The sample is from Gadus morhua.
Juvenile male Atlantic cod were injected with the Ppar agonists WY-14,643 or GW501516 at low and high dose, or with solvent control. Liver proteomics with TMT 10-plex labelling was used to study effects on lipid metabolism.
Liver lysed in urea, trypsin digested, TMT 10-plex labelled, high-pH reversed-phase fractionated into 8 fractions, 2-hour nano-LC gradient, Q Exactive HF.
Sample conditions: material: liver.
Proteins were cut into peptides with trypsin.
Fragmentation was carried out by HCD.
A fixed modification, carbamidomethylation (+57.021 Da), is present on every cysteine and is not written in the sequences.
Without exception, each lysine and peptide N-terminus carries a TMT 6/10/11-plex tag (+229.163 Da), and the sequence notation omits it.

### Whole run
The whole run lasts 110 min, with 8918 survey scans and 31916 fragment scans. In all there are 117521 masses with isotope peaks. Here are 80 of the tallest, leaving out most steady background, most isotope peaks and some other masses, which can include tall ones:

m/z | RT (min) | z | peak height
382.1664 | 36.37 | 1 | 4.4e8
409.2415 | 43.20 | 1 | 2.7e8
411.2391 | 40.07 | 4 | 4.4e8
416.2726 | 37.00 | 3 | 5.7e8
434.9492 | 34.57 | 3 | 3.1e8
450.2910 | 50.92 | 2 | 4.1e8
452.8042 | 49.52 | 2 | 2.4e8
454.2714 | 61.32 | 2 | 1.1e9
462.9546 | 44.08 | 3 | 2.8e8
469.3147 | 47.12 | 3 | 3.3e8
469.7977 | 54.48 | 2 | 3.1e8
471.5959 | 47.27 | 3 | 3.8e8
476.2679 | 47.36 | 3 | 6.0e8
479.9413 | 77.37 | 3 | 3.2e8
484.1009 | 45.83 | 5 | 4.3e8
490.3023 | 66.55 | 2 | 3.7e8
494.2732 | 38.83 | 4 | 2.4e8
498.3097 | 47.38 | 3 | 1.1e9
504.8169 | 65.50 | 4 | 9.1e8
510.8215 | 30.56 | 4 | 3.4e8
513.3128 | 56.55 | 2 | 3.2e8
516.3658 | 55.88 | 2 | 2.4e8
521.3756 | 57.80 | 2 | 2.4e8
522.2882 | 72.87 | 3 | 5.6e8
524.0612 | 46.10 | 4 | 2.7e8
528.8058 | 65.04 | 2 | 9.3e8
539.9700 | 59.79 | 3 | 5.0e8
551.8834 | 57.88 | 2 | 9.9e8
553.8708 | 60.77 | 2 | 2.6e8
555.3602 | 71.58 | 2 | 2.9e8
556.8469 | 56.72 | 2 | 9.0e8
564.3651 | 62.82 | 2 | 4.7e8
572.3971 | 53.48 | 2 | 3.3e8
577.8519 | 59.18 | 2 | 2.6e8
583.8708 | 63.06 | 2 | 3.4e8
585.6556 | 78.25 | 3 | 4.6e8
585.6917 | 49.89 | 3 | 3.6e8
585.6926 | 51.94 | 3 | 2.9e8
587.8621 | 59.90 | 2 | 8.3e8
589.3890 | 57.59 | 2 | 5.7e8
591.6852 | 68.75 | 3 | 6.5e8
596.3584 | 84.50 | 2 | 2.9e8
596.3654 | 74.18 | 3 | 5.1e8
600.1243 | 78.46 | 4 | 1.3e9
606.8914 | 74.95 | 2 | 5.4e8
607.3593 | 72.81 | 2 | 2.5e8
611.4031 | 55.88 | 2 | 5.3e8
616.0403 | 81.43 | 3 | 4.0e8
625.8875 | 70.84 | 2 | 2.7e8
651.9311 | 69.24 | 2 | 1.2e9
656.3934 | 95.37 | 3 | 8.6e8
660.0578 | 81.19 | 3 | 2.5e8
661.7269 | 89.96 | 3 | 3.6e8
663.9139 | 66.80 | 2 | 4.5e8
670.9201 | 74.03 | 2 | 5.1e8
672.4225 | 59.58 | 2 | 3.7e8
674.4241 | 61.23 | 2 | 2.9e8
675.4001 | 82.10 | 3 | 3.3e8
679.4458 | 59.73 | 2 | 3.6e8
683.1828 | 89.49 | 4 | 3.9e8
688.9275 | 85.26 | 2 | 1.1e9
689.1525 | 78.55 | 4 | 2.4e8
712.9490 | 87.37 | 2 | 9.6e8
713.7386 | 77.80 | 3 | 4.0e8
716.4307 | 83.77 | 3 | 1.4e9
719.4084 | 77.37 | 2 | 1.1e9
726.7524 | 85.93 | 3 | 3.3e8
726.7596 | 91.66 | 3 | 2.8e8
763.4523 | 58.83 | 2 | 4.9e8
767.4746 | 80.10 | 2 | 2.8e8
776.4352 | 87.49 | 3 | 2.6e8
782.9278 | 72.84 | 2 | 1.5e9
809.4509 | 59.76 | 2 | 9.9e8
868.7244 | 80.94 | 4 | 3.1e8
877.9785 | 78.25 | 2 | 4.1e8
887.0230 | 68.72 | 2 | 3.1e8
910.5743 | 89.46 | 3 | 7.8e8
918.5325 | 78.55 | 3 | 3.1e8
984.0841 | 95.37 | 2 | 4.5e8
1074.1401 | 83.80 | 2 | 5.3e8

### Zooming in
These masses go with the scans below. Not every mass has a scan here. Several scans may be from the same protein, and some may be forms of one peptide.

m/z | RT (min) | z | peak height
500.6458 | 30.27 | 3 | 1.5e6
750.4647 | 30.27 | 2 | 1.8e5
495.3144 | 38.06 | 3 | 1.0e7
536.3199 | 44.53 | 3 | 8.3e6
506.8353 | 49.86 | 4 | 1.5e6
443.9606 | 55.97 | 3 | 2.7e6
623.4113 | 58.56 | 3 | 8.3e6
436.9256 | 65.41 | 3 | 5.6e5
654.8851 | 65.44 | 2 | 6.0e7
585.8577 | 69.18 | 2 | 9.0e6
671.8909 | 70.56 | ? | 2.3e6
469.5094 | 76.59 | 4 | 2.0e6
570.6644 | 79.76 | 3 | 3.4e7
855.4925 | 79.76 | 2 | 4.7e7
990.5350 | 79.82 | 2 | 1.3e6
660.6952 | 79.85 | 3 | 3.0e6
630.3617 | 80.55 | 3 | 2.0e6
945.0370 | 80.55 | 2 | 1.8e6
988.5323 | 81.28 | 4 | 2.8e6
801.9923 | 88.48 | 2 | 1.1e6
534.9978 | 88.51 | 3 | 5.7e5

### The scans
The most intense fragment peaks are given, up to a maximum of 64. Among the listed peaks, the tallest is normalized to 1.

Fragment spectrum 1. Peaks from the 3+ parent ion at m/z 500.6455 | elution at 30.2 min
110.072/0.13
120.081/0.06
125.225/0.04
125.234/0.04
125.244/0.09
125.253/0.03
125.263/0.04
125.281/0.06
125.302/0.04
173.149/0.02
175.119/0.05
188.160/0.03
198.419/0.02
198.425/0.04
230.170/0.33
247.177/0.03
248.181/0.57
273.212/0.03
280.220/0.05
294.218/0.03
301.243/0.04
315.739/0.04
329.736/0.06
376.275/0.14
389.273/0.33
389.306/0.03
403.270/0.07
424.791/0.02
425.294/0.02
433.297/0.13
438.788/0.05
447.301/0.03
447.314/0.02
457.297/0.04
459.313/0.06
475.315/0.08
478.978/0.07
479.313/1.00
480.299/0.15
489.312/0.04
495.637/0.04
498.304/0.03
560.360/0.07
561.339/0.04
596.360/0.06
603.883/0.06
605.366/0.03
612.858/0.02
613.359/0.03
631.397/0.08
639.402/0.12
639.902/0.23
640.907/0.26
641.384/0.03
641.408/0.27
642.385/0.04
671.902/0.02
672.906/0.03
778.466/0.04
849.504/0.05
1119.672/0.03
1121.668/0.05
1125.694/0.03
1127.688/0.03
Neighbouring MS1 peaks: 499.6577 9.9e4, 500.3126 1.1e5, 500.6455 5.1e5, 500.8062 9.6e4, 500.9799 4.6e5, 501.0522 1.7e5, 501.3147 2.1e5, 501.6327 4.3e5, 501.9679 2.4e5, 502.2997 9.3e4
Interpreted peaks:
376.275 → y1
294.218 → b1++
329.736 → b2++
403.270 → b3++
438.788 → b4++
489.312 → b5++
459.313 → y2-CH4SO
560.360 → y3-CH4SO
631.397 → y4-CH4SO
778.466 → y5-CH4SO
849.504 → y6-CH4SO
479.313 → prec-CH4SO+++
120.081 → immonium F
230.170 → intact tag
Candidate: KAFATM[Oxidation]K - 90%
From: Large ribosomal subunit protein uL30 (RPL7, A0A8C5FBC6)

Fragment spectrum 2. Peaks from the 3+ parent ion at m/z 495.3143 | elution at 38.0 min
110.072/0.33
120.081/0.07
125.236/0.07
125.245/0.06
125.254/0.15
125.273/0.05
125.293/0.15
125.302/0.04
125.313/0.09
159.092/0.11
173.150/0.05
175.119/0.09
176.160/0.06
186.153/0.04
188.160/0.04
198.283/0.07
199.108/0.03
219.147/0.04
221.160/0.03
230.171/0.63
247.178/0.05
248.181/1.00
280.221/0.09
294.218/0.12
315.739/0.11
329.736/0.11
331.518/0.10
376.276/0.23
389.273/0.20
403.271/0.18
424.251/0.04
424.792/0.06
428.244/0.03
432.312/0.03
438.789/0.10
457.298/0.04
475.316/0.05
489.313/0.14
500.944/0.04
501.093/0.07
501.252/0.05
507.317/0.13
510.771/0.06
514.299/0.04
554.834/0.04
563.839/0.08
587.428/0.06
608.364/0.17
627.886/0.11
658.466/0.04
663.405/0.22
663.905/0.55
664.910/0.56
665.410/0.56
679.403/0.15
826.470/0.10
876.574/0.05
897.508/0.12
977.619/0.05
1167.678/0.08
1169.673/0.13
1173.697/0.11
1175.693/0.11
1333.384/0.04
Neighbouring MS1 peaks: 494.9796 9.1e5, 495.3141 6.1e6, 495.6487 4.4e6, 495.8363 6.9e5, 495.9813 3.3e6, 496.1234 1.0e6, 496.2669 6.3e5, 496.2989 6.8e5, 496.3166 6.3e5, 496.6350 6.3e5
Compared with scan 1, this peptide measures about 15.99 Da lighter. Shared peaks include that scan's b1++, b2++, b3++, b4++, b5++ and y1.
Interpreted peaks:
376.276 → y1
507.317 → y2
608.364 → y3
679.403 → y4
826.470 → y5
897.508 → y6
587.428 → b1
294.218 → b1++
658.466 → b2
329.736 → b2++
403.271 → b3++
876.574 → b4
438.789 → b4++
977.619 → b5
489.313 → b5++
554.834 → b6++
120.081 → immonium F
230.171 → intact tag
Candidate: KAFATMK - 99%
From: Large ribosomal subunit protein uL30 (RPL7, A0A8C5FBC6)

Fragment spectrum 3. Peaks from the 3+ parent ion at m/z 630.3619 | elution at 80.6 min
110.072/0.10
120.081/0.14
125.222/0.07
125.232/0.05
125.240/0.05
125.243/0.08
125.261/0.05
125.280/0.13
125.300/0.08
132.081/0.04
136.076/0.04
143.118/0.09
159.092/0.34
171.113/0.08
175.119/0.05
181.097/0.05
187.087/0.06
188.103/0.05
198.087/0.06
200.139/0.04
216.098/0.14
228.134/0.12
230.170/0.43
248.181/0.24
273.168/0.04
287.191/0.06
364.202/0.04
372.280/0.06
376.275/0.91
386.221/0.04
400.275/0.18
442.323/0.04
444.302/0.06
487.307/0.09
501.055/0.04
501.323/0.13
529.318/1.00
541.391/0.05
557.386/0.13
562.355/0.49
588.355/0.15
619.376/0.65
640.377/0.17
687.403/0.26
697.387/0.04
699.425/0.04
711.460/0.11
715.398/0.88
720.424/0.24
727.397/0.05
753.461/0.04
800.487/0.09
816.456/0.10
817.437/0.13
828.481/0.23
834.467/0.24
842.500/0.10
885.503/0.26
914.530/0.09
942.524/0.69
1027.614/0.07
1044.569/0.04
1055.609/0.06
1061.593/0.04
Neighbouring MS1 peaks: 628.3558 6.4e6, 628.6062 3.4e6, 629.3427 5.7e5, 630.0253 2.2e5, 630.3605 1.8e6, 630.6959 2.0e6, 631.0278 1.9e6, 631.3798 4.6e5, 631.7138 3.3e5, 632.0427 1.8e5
Interpreted peaks:
376.275 → y1
562.355 → y2
619.376 → y3
720.424 → y4
834.467 → y5
1061.593 → y8
287.191 → b1
400.275 → b2
529.318 → b3
715.398 → b4
828.481 → b5
885.503 → b6
942.524 → b7
1055.609 → b8
273.168 → y2-NH3++
816.456 → y5-H2O
817.437 → y5-NH3
1044.569 → y8-NH3
697.387 → b4-H2O
372.280 → a2
501.323 → a3
687.403 → a4
800.487 → a5
914.530 → a7
1027.614 → a8
143.118 → internal IG-CO
171.113 → internal IG
188.103 → internal NT-CO
198.087 → internal NT-H2O
200.139 → internal IN-CO
216.098 → internal NT
228.134 → internal IN
159.092 → immonium W
230.170 → intact tag
Candidate: GLEWIGGINTGWK - 99%
From: Ig-like domain-containing protein (A0A8C5BJ17)

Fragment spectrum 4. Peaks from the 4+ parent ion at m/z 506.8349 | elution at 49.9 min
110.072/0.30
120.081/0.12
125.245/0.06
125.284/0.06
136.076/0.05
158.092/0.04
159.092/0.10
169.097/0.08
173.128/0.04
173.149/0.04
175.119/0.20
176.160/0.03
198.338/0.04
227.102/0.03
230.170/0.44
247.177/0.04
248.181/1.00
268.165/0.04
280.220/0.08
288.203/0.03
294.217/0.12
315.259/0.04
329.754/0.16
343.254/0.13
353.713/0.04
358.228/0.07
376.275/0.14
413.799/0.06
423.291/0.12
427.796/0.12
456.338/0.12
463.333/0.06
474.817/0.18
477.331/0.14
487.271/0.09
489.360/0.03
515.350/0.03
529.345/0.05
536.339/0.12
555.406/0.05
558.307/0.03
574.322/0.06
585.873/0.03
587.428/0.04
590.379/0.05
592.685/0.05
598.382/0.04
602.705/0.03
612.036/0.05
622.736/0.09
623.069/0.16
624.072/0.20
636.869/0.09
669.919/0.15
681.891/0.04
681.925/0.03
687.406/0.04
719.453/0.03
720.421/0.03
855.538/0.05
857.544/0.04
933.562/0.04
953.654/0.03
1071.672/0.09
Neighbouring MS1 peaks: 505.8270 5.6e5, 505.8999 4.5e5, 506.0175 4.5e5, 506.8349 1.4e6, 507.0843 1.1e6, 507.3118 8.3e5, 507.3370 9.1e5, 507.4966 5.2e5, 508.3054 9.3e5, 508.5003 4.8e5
Interpreted peaks:
175.119 → y1
423.291 → y5++
1071.672 → y7
536.339 → y7++
585.873 → y8++
669.919 → y10++
719.453 → y11++
587.428 → b1
294.217 → b1++
427.796 → b4++
953.654 → b5
477.331 → b5++
590.379 → b7++
158.092 → y1-NH3
515.350 → y2-NH3
681.925 → b9-NH3++
268.165 → internal VPA
230.170 → intact tag
Candidate: KVPAVPESLLKR - 99%
From: Large ribosomal subunit protein uL30 (RPL7, A0A8C5FBC6)

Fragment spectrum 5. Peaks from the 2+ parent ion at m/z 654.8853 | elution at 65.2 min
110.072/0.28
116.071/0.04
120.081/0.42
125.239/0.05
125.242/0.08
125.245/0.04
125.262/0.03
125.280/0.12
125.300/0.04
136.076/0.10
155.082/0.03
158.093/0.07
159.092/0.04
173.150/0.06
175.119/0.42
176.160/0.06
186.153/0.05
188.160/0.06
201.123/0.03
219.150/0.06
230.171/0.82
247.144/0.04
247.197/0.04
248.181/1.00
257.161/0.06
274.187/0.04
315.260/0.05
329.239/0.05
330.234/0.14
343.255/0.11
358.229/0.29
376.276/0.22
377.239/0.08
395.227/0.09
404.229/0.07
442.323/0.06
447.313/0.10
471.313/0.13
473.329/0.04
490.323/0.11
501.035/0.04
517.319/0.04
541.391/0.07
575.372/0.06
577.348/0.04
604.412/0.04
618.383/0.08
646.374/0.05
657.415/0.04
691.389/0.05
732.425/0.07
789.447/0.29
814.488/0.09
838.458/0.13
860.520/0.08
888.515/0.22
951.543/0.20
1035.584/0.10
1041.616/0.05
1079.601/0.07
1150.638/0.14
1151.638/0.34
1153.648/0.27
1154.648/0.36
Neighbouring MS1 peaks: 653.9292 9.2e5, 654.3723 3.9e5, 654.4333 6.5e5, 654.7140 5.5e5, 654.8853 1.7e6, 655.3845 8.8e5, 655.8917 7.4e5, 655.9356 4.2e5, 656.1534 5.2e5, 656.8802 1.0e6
Interpreted peaks:
175.119 → y1
274.187 → y2
577.348 → y5
691.389 → y6
838.458 → y7
951.543 → y8
358.229 → b1
471.313 → b2
618.383 → b3
732.425 → b4
789.447 → b5
888.515 → b6
1035.584 → b7
158.093 → y1-NH3
257.161 → y2-NH3
404.229 → y3-NH3
330.234 → a1
860.520 → a6
646.374 → prec-NH3++
120.081 → immonium F
230.171 → intact tag
Candidate: QIFNGVFVR - 99%
From: Large ribosomal subunit protein uL30 (RPL7, A0A8C5FBC6)

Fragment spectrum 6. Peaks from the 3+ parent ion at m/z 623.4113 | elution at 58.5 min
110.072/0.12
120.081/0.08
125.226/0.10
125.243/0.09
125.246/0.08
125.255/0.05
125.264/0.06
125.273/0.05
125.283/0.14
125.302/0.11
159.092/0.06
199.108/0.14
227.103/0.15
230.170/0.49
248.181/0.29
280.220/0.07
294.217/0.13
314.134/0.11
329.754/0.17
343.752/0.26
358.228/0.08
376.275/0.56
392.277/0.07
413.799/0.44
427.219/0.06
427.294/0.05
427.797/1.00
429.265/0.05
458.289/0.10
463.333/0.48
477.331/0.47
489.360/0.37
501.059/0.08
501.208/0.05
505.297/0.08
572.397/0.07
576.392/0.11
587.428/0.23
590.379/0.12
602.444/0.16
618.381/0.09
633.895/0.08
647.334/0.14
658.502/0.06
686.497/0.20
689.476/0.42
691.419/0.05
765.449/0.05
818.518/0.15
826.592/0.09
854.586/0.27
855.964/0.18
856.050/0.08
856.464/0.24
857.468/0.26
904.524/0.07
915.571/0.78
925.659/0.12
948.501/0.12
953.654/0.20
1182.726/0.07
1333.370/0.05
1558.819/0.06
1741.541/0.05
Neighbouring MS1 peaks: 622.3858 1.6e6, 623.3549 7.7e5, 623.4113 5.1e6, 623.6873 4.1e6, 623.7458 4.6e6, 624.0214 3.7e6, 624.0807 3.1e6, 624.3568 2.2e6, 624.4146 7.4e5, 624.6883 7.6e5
Compared with scan 4, the neutral mass is about 156.10 Da lighter. Recurring here: scan 4's b1, b1++, b4++, b5, b5++ and b7++. Shifted by that mass, divided by the ion's charge: scan 4's y7 to 915.571 (y6 here), y7++ to 458.289 (y6++ here).
Interpreted peaks:
376.275 → y1
489.360 → y2
602.444 → y3
689.476 → y4
818.518 → y5
915.571 → y6
458.289 → y6++
1182.726 → y9
587.428 → b1
294.217 → b1++
686.497 → b2
343.752 → b2++
392.277 → b3++
854.586 → b4
427.797 → b4++
953.654 → b5
477.331 → b5++
590.379 → b7++
633.895 → b8++
658.502 → a2
826.592 → a4
925.659 → a5
199.108 → internal PE-CO
227.103 → internal PE
314.134 → internal PES
427.219 → internal PESL
230.170 → intact tag
Candidate: KVPAVPESLLK - 99%
From: Large ribosomal subunit protein uL30 (RPL7, A0A8C5FBC6)

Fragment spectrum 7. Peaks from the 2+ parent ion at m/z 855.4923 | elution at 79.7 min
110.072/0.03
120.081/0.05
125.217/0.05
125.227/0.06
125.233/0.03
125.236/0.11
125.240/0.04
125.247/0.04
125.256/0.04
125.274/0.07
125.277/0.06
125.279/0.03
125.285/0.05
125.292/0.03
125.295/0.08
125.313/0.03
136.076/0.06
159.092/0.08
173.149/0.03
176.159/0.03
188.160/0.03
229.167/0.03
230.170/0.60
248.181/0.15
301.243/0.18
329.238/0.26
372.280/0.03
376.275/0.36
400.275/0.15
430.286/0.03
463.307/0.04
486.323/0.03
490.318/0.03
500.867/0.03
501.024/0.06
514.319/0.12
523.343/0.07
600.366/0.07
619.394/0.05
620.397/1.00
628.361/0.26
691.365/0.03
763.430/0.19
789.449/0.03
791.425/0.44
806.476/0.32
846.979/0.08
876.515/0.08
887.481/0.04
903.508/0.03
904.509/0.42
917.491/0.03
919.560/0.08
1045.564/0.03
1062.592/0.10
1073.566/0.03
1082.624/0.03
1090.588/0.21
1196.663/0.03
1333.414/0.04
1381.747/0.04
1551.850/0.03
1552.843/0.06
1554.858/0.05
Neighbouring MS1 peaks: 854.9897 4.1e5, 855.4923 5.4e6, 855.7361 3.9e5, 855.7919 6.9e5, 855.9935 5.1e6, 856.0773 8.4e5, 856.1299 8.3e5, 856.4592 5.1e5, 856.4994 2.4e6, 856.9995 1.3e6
Interpreted peaks:
376.275 → y1
523.343 → y2
620.397 → y3
806.476 → y4
919.560 → y5
1082.624 → y6
1196.663 → y7
1381.747 → y9
329.238 → b1
400.275 → b2
514.319 → b3
628.361 → b4
791.425 → b5
904.509 → b6
1090.588 → b7
789.449 → y4-NH3
887.481 → b6-NH3
1073.566 → b7-NH3
301.243 → a1
372.280 → a2
486.323 → a3
600.366 → a4
763.430 → a5
876.515 → a6
1062.592 → a7
846.979 → prec-NH3++
120.081 → immonium F
136.076 → immonium Y
159.092 → immonium W
230.170 → intact tag
Candidate: VANNYLWPFK - 99%
From: Large ribosomal subunit protein uL30 (RPL7, A0A8C5FBC6)

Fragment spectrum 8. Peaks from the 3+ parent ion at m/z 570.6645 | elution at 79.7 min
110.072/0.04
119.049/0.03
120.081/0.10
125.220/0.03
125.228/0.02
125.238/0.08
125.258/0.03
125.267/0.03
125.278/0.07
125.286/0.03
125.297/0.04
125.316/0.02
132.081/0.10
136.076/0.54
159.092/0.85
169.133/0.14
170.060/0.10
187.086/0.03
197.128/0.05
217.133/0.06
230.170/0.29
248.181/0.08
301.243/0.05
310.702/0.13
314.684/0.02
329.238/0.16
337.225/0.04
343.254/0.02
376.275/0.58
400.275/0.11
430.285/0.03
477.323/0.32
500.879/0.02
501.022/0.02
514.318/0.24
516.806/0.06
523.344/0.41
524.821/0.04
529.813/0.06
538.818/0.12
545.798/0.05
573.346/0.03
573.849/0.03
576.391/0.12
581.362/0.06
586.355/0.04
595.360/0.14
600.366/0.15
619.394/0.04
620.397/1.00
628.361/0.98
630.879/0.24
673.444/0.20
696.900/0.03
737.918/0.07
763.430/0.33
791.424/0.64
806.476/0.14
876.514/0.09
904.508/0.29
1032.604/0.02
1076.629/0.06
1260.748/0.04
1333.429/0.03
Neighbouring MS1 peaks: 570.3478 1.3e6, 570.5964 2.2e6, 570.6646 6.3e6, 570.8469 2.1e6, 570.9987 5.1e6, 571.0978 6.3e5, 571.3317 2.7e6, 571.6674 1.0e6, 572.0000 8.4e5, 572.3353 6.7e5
The same neutral mass as scan 7, at another charge and at about the same time. The peaks in common include scan 7's b3, b4, b5, b6, y1, y2, y3 and y4.
Interpreted peaks:
376.275 → y1
523.344 → y2
620.397 → y3
310.702 → y3++
806.476 → y4
329.238 → b1
400.275 → b2
514.318 → b3
628.361 → b4
791.424 → b5
904.508 → b6
301.243 → a1
600.366 → a4
763.430 → a5
876.514 → a6
120.081 → immonium F
136.076 → immonium Y
159.092 → immonium W
230.170 → intact tag
Candidate: VANNYLWPFK - 99%
From: Large ribosomal subunit protein uL30 (RPL7, A0A8C5FBC6)

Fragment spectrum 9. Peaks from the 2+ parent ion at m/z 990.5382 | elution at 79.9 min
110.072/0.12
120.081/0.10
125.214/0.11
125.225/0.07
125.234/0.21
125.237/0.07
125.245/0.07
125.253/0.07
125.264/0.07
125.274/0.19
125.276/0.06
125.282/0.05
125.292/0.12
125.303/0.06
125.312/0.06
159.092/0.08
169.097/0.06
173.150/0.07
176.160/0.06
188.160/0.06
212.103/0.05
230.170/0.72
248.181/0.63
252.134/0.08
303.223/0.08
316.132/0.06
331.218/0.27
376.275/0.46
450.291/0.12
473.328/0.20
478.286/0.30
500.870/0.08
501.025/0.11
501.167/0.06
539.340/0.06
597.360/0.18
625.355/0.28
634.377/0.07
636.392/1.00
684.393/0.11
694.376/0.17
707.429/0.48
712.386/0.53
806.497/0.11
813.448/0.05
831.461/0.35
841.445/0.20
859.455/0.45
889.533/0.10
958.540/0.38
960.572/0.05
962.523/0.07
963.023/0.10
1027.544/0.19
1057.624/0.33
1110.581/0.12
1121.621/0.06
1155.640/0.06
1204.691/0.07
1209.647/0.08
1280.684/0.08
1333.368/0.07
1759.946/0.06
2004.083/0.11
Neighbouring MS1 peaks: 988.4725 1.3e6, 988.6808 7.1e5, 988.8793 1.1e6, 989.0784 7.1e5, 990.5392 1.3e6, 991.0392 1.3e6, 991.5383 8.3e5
Interpreted peaks:
376.275 → y1
539.340 → y2
636.392 → y3
707.429 → y4
806.497 → y5
1121.621 → y8
331.218 → b1
478.286 → b2
625.355 → b3
712.386 → b4
859.455 → b5
1027.544 → b7
889.533 → y6-CH4SO
960.572 → y7-CH4SO
1057.624 → y8-CH4SO
1204.691 → y9-CH4SO
694.376 → b4-H2O
841.445 → b5-H2O
1110.581 → b8-CH4SO
1209.647 → b9-CH4SO
1280.684 → b10-CH4SO
303.223 → a1
450.291 → a2
597.360 → a3
684.393 → a4
831.461 → a5
958.540 → prec-CH4SO++
169.097 → internal PA
316.132 → internal PAM[Oxidation]
120.081 → immonium F
230.170 → intact tag
Candidate: TFFSFPAM[Oxidation]VAPYK - 99%
From: Glycine--tRNA ligase (A0A8C5CYG9)

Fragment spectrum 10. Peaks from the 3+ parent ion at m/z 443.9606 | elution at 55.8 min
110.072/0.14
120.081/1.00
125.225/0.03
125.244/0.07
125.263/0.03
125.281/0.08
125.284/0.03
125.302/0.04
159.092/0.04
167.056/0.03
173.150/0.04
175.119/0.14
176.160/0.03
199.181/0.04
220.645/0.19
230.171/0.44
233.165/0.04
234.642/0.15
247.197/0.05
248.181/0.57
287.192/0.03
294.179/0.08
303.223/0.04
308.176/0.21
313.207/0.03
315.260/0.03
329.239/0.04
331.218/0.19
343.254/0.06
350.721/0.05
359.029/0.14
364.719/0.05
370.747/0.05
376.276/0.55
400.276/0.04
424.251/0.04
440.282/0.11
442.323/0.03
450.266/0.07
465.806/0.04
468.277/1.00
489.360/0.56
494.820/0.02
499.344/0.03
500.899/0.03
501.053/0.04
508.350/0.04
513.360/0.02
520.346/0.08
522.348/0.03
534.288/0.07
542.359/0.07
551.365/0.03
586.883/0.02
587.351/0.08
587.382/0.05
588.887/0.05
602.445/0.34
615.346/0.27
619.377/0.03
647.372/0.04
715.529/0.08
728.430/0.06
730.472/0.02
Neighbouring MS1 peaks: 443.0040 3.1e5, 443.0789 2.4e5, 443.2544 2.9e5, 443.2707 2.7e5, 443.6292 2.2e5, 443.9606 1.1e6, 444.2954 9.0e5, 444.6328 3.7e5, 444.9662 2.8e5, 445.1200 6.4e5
Interpreted peaks:
376.276 → y1
489.360 → y2
602.445 → y3
715.529 → y4
331.218 → b1
468.277 → b2
234.642 → b2++
615.346 → b3
308.176 → b3++
728.430 → b4
364.719 → b4++
450.266 → b2-H2O
303.223 → a1
440.282 → a2
587.351 → a3
110.072 → immonium H
120.081 → immonium F
230.171 → intact tag
Candidate: THFLLLK - 99%
From: Myosin IB (myo1b, A0A8C5F3P7)

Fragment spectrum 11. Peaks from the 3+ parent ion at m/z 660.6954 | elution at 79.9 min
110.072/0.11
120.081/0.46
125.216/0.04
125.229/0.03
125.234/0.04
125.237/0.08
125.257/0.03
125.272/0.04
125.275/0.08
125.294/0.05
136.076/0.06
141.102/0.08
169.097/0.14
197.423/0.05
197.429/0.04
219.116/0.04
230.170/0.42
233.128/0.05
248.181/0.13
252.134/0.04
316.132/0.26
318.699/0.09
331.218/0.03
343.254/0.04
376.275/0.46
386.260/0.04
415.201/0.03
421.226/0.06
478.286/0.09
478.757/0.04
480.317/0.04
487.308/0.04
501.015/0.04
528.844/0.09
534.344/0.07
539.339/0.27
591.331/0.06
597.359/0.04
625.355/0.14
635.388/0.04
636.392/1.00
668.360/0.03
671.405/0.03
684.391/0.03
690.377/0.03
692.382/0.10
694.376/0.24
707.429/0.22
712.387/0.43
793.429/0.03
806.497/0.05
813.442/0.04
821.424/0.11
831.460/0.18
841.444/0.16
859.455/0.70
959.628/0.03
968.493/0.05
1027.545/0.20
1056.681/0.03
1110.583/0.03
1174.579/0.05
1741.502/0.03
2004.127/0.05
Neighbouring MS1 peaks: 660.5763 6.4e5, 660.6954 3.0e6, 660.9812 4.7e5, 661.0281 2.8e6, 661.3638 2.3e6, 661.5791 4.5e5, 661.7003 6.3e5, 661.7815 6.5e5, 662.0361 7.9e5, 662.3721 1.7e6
Same neutral mass as scan 9, in a different charge state and at about the same time. Recurring here: scan 9's b4, b5, b7, y1, y2, y3, y4 and y5.
Interpreted peaks:
376.275 → y1
539.339 → y2
636.392 → y3
318.699 → y3++
707.429 → y4
806.497 → y5
331.218 → b1
478.286 → b2
625.355 → b3
712.387 → b4
859.455 → b5
1027.545 → b7
1174.579 → b8
694.376 → b4-H2O
841.444 → b5-H2O
1110.583 → b8-CH4SO
597.359 → a3
684.391 → a4
831.460 → a5
141.102 → internal PA-CO
169.097 → internal PA
316.132 → internal PAM[Oxidation]
415.201 → internal PAM[Oxidation]V
120.081 → immonium F
136.076 → immonium Y
230.170 → intact tag
Candidate: TFFSFPAM[Oxidation]VAPYK - 99%
From: Glycine--tRNA ligase (A0A8C5CYG9)

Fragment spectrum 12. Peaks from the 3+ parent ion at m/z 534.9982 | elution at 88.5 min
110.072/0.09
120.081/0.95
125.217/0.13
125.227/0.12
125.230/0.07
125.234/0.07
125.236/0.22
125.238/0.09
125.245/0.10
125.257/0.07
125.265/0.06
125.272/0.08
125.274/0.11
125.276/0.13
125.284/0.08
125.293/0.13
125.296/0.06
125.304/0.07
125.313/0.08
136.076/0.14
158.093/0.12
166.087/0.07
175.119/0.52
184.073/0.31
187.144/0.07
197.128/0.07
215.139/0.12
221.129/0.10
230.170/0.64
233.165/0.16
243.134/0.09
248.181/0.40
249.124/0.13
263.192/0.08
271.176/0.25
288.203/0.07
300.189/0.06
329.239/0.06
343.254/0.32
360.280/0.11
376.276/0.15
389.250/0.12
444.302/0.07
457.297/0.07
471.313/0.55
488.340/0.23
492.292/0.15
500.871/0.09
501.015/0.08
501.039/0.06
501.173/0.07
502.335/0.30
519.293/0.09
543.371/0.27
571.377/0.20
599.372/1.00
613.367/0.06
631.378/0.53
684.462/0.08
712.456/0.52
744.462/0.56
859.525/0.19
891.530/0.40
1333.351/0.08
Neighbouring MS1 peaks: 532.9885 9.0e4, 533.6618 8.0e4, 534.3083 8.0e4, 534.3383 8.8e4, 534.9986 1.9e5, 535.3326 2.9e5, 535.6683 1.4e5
Interpreted peaks:
175.119 → y1
288.203 → y2
389.250 → y3
502.335 → y4
631.378 → y5
744.462 → y6
891.530 → y7
343.254 → b1
471.313 → b2
599.372 → b3
712.456 → b4
859.525 → b5
158.093 → y1-NH3
271.176 → y2-NH3
613.367 → y5-H2O
571.377 → a3
684.462 → a4
187.144 → internal LT-CO
197.128 → internal LT-H2O
215.139 → internal LT
243.134 → internal IE
120.081 → immonium F
230.170 → intact tag
Candidate: LQQIFIELTLR - 95%
From: Myosin IB (myo1b, A0A8C5F3P7)

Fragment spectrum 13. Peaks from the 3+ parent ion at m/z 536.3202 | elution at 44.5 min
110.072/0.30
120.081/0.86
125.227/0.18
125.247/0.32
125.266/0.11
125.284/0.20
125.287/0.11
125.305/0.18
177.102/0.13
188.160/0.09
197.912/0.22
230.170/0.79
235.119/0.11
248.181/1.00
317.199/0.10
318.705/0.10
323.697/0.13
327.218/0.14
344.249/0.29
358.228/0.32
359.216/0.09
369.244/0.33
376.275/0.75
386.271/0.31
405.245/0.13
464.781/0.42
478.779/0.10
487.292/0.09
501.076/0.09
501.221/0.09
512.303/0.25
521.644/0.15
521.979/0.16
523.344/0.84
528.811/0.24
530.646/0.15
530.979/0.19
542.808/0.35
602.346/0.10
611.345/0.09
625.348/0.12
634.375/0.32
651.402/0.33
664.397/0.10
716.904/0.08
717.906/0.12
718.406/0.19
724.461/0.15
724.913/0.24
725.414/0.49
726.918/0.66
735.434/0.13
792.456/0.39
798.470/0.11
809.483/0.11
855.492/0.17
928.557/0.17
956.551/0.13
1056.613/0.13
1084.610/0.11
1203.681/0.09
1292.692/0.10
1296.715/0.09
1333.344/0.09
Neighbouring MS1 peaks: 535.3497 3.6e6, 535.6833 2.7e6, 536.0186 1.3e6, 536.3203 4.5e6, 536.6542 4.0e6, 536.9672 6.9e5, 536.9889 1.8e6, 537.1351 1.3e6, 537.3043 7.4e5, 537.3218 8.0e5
Interpreted peaks:
376.275 → y1
523.344 → y2
651.402 → y3
798.470 → y4
855.492 → y5
611.345 → y9++
386.271 → b1
809.483 → b6
405.245 → b6++
956.551 → b7
478.779 → b7++
1084.610 → b8
542.808 → b8++
634.375 → y3-NH3
1203.681 → y9-H2O
664.397 → b4-NH3
735.434 → b5-NH3
792.456 → b6-NH3
928.557 → a7
1056.613 → a8
530.646 → prec-NH3+++
120.081 → immonium F
230.170 → intact tag
530.979 → prec-NH3+++ isotope
Candidate: RPPTAGFQFK - 99%
From: Myosin IB (myo1b, A0A8C5F3P7)

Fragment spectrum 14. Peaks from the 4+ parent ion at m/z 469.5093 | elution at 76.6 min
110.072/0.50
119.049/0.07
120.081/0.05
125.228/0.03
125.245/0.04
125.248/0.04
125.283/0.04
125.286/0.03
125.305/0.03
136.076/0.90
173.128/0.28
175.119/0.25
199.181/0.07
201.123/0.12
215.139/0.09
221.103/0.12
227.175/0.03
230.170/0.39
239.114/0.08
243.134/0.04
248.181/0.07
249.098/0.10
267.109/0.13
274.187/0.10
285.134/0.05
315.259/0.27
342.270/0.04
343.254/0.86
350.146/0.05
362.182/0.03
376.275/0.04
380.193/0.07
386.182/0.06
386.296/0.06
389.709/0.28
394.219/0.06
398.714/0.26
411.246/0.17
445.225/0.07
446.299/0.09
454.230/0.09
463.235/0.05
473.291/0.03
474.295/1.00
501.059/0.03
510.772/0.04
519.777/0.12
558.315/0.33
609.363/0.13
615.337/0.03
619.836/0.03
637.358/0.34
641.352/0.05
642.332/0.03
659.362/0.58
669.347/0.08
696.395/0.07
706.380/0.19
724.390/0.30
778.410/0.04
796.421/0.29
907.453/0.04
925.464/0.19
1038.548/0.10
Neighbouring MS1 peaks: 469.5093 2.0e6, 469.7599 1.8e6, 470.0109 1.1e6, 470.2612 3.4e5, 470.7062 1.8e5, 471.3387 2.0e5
Interpreted peaks:
175.119 → y1
274.187 → y2
411.246 → y3
558.315 → y4
659.362 → y5
796.421 → y6
398.714 → y6++
925.464 → y7
463.235 → y7++
1038.548 → y8
519.777 → y8++
619.836 → y10++
343.254 → b1
474.295 → b2
637.358 → b3
724.390 → b4
394.219 → y3-NH3
641.352 → y5-H2O
642.332 → y5-NH3
778.410 → y6-H2O
389.709 → y6-H2O++
907.453 → y7-H2O
454.230 → y7-H2O++
510.772 → y8-H2O++
706.380 → b4-H2O
315.259 → a1
446.299 → a2
609.363 → a3
696.395 → a4
173.128 → internal SI-CO
199.181 → internal IL-CO
201.123 → internal SI
215.139 → internal LE-CO
221.103 → internal HT-H2O
227.175 → internal IL
239.114 → internal HT
243.134 → internal LE
249.098 → internal EH-H2O
267.109 → internal EH
285.134 → internal FH
362.182 → internal LEH-H2O
380.193 → internal LEH
386.182 → internal HTF
110.072 → immonium H
120.081 → immonium F
136.076 → immonium Y
230.170 → intact tag
Candidate: IMYSILEHTFHVR - 99%
From: Glycine--tRNA ligase (A0A8C5CYG9)

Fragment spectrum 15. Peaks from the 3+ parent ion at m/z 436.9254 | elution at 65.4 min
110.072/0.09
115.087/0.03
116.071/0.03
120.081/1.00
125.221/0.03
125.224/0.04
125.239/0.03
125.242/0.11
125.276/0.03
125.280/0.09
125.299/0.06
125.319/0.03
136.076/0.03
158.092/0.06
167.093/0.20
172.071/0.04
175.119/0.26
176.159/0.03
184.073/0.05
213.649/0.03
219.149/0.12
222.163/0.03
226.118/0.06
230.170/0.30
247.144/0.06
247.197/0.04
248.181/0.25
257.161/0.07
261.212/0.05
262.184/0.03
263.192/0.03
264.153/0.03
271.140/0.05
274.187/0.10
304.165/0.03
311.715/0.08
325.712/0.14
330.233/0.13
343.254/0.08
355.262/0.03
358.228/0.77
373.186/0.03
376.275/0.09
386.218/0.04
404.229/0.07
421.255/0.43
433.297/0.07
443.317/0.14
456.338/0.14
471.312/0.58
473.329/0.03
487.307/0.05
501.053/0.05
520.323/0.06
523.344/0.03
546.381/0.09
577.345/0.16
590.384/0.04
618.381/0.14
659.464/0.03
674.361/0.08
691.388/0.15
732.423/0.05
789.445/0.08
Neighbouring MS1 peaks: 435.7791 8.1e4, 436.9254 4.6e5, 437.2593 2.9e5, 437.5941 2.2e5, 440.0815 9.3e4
Same neutral mass as scan 5, in a different charge state and at about the same time. The peaks in common include scan 5's b2, b3, b4, b5, y1, y2, y5 and y6.
Interpreted peaks:
175.119 → y1
274.187 → y2
421.255 → y3
520.323 → y4
577.345 → y5
691.388 → y6
358.228 → b1
471.312 → b2
618.381 → b3
732.423 → b4
789.445 → b5
158.092 → y1-NH3
257.161 → y2-NH3
404.229 → y3-NH3
674.361 → y6-NH3
330.233 → a1
443.317 → a2
590.384 → a3
172.071 → internal NG
219.149 → internal VF-CO
247.144 → internal VF
271.140 → internal NGV
304.165 → internal GVF
120.081 → immonium F
230.170 → intact tag
Candidate: QIFNGVFVR - 99%
From: Large ribosomal subunit protein uL30 (RPL7, A0A8C5FBC6)

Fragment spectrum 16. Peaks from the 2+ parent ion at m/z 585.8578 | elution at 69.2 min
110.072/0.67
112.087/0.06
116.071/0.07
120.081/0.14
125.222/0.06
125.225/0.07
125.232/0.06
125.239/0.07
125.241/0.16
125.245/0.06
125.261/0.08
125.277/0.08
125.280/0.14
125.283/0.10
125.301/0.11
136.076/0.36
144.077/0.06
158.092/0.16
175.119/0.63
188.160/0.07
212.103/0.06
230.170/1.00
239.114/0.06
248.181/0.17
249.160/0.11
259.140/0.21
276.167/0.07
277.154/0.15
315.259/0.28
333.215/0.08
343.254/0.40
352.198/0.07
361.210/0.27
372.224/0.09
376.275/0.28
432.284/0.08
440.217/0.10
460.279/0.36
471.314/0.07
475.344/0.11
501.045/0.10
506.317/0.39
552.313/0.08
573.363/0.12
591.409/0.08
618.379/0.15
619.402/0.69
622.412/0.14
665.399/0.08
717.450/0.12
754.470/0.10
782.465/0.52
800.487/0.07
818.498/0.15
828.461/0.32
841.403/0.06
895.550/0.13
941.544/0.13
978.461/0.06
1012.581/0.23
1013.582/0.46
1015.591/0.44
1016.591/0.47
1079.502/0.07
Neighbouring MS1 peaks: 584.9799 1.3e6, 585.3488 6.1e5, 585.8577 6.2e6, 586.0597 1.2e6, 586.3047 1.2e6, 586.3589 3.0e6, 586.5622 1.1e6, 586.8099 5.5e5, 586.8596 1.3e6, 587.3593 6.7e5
Interpreted peaks:
175.119 → y1
276.167 → y2
552.313 → y4
665.399 → y5
828.461 → y6
343.254 → b1
506.317 → b2
619.402 → b3
782.465 → b4
895.550 → b5
158.092 → y1-NH3
259.140 → y2-NH3
372.224 → y3-NH3
315.259 → a1
591.409 → a3
754.470 → a4
440.217 → internal YLY
112.087 → immonium R-NH3
136.076 → immonium Y
230.170 → intact tag
Candidate: IYLYLTR - 99%
From: Glycine--tRNA ligase (A0A8C5CYG9)

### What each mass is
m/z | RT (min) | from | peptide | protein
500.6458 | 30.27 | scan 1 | KAFATM[Oxidation]K | RPL7
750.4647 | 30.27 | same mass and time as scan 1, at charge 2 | KAFATM[Oxidation]K | RPL7
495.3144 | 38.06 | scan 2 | KAFATMK | RPL7
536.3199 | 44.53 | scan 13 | RPPTAGFQFK | myo1b
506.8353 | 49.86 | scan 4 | KVPAVPESLLKR | RPL7
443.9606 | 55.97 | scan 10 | THFLLLK | myo1b
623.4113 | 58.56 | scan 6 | KVPAVPESLLK | RPL7
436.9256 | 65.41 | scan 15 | QIFNGVFVR | RPL7
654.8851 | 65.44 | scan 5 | QIFNGVFVR | RPL7
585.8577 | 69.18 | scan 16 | IYLYLTR | Glycine--tRNA ligase (A0A8C5CYG9)
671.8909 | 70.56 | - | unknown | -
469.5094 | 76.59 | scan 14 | IMYSILEHTFHVR | Glycine--tRNA ligase (A0A8C5CYG9)
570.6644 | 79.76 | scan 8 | VANNYLWPFK | RPL7
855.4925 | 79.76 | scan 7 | VANNYLWPFK | RPL7
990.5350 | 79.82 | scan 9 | TFFSFPAM[Oxidation]VAPYK | Glycine--tRNA ligase (A0A8C5CYG9)
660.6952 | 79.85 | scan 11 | TFFSFPAM[Oxidation]VAPYK | Glycine--tRNA ligase (A0A8C5CYG9)
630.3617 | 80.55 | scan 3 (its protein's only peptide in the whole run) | GLEWIGGINTGWK | Ig-like domain-containing protein (A0A8C5BJ17) (rests on one peptide)
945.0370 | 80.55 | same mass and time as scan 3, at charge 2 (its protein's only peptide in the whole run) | GLEWIGGINTGWK | Ig-like domain-containing protein (A0A8C5BJ17) (rests on one peptide)
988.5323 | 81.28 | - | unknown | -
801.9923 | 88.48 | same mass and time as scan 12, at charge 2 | LQQIFIELTLR | myo1b
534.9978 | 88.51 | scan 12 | LQQIFIELTLR | myo1b

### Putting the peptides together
- Scans 1, 2, 4, 5, 6, 7, 8 and 15: 5 peptides of Large ribosomal subunit protein uL30 (RPL7, A0A8C5FBC6). These scans cover residues 36-47, 49-55, 142-150 and 229-238 of its 274 residues.
- Scans 9, 11, 14 and 16: 3 peptides of Glycine--tRNA ligase (A0A8C5CYG9). These scans cover residues 455-461, 632-644 and 651-663 of its 787 residues.
- Scans 10, 12 and 13: 3 peptides of Myosin IB (myo1b, A0A8C5F3P7). These scans cover residues 408-418, 563-572 and 719-725 of its 1166 residues.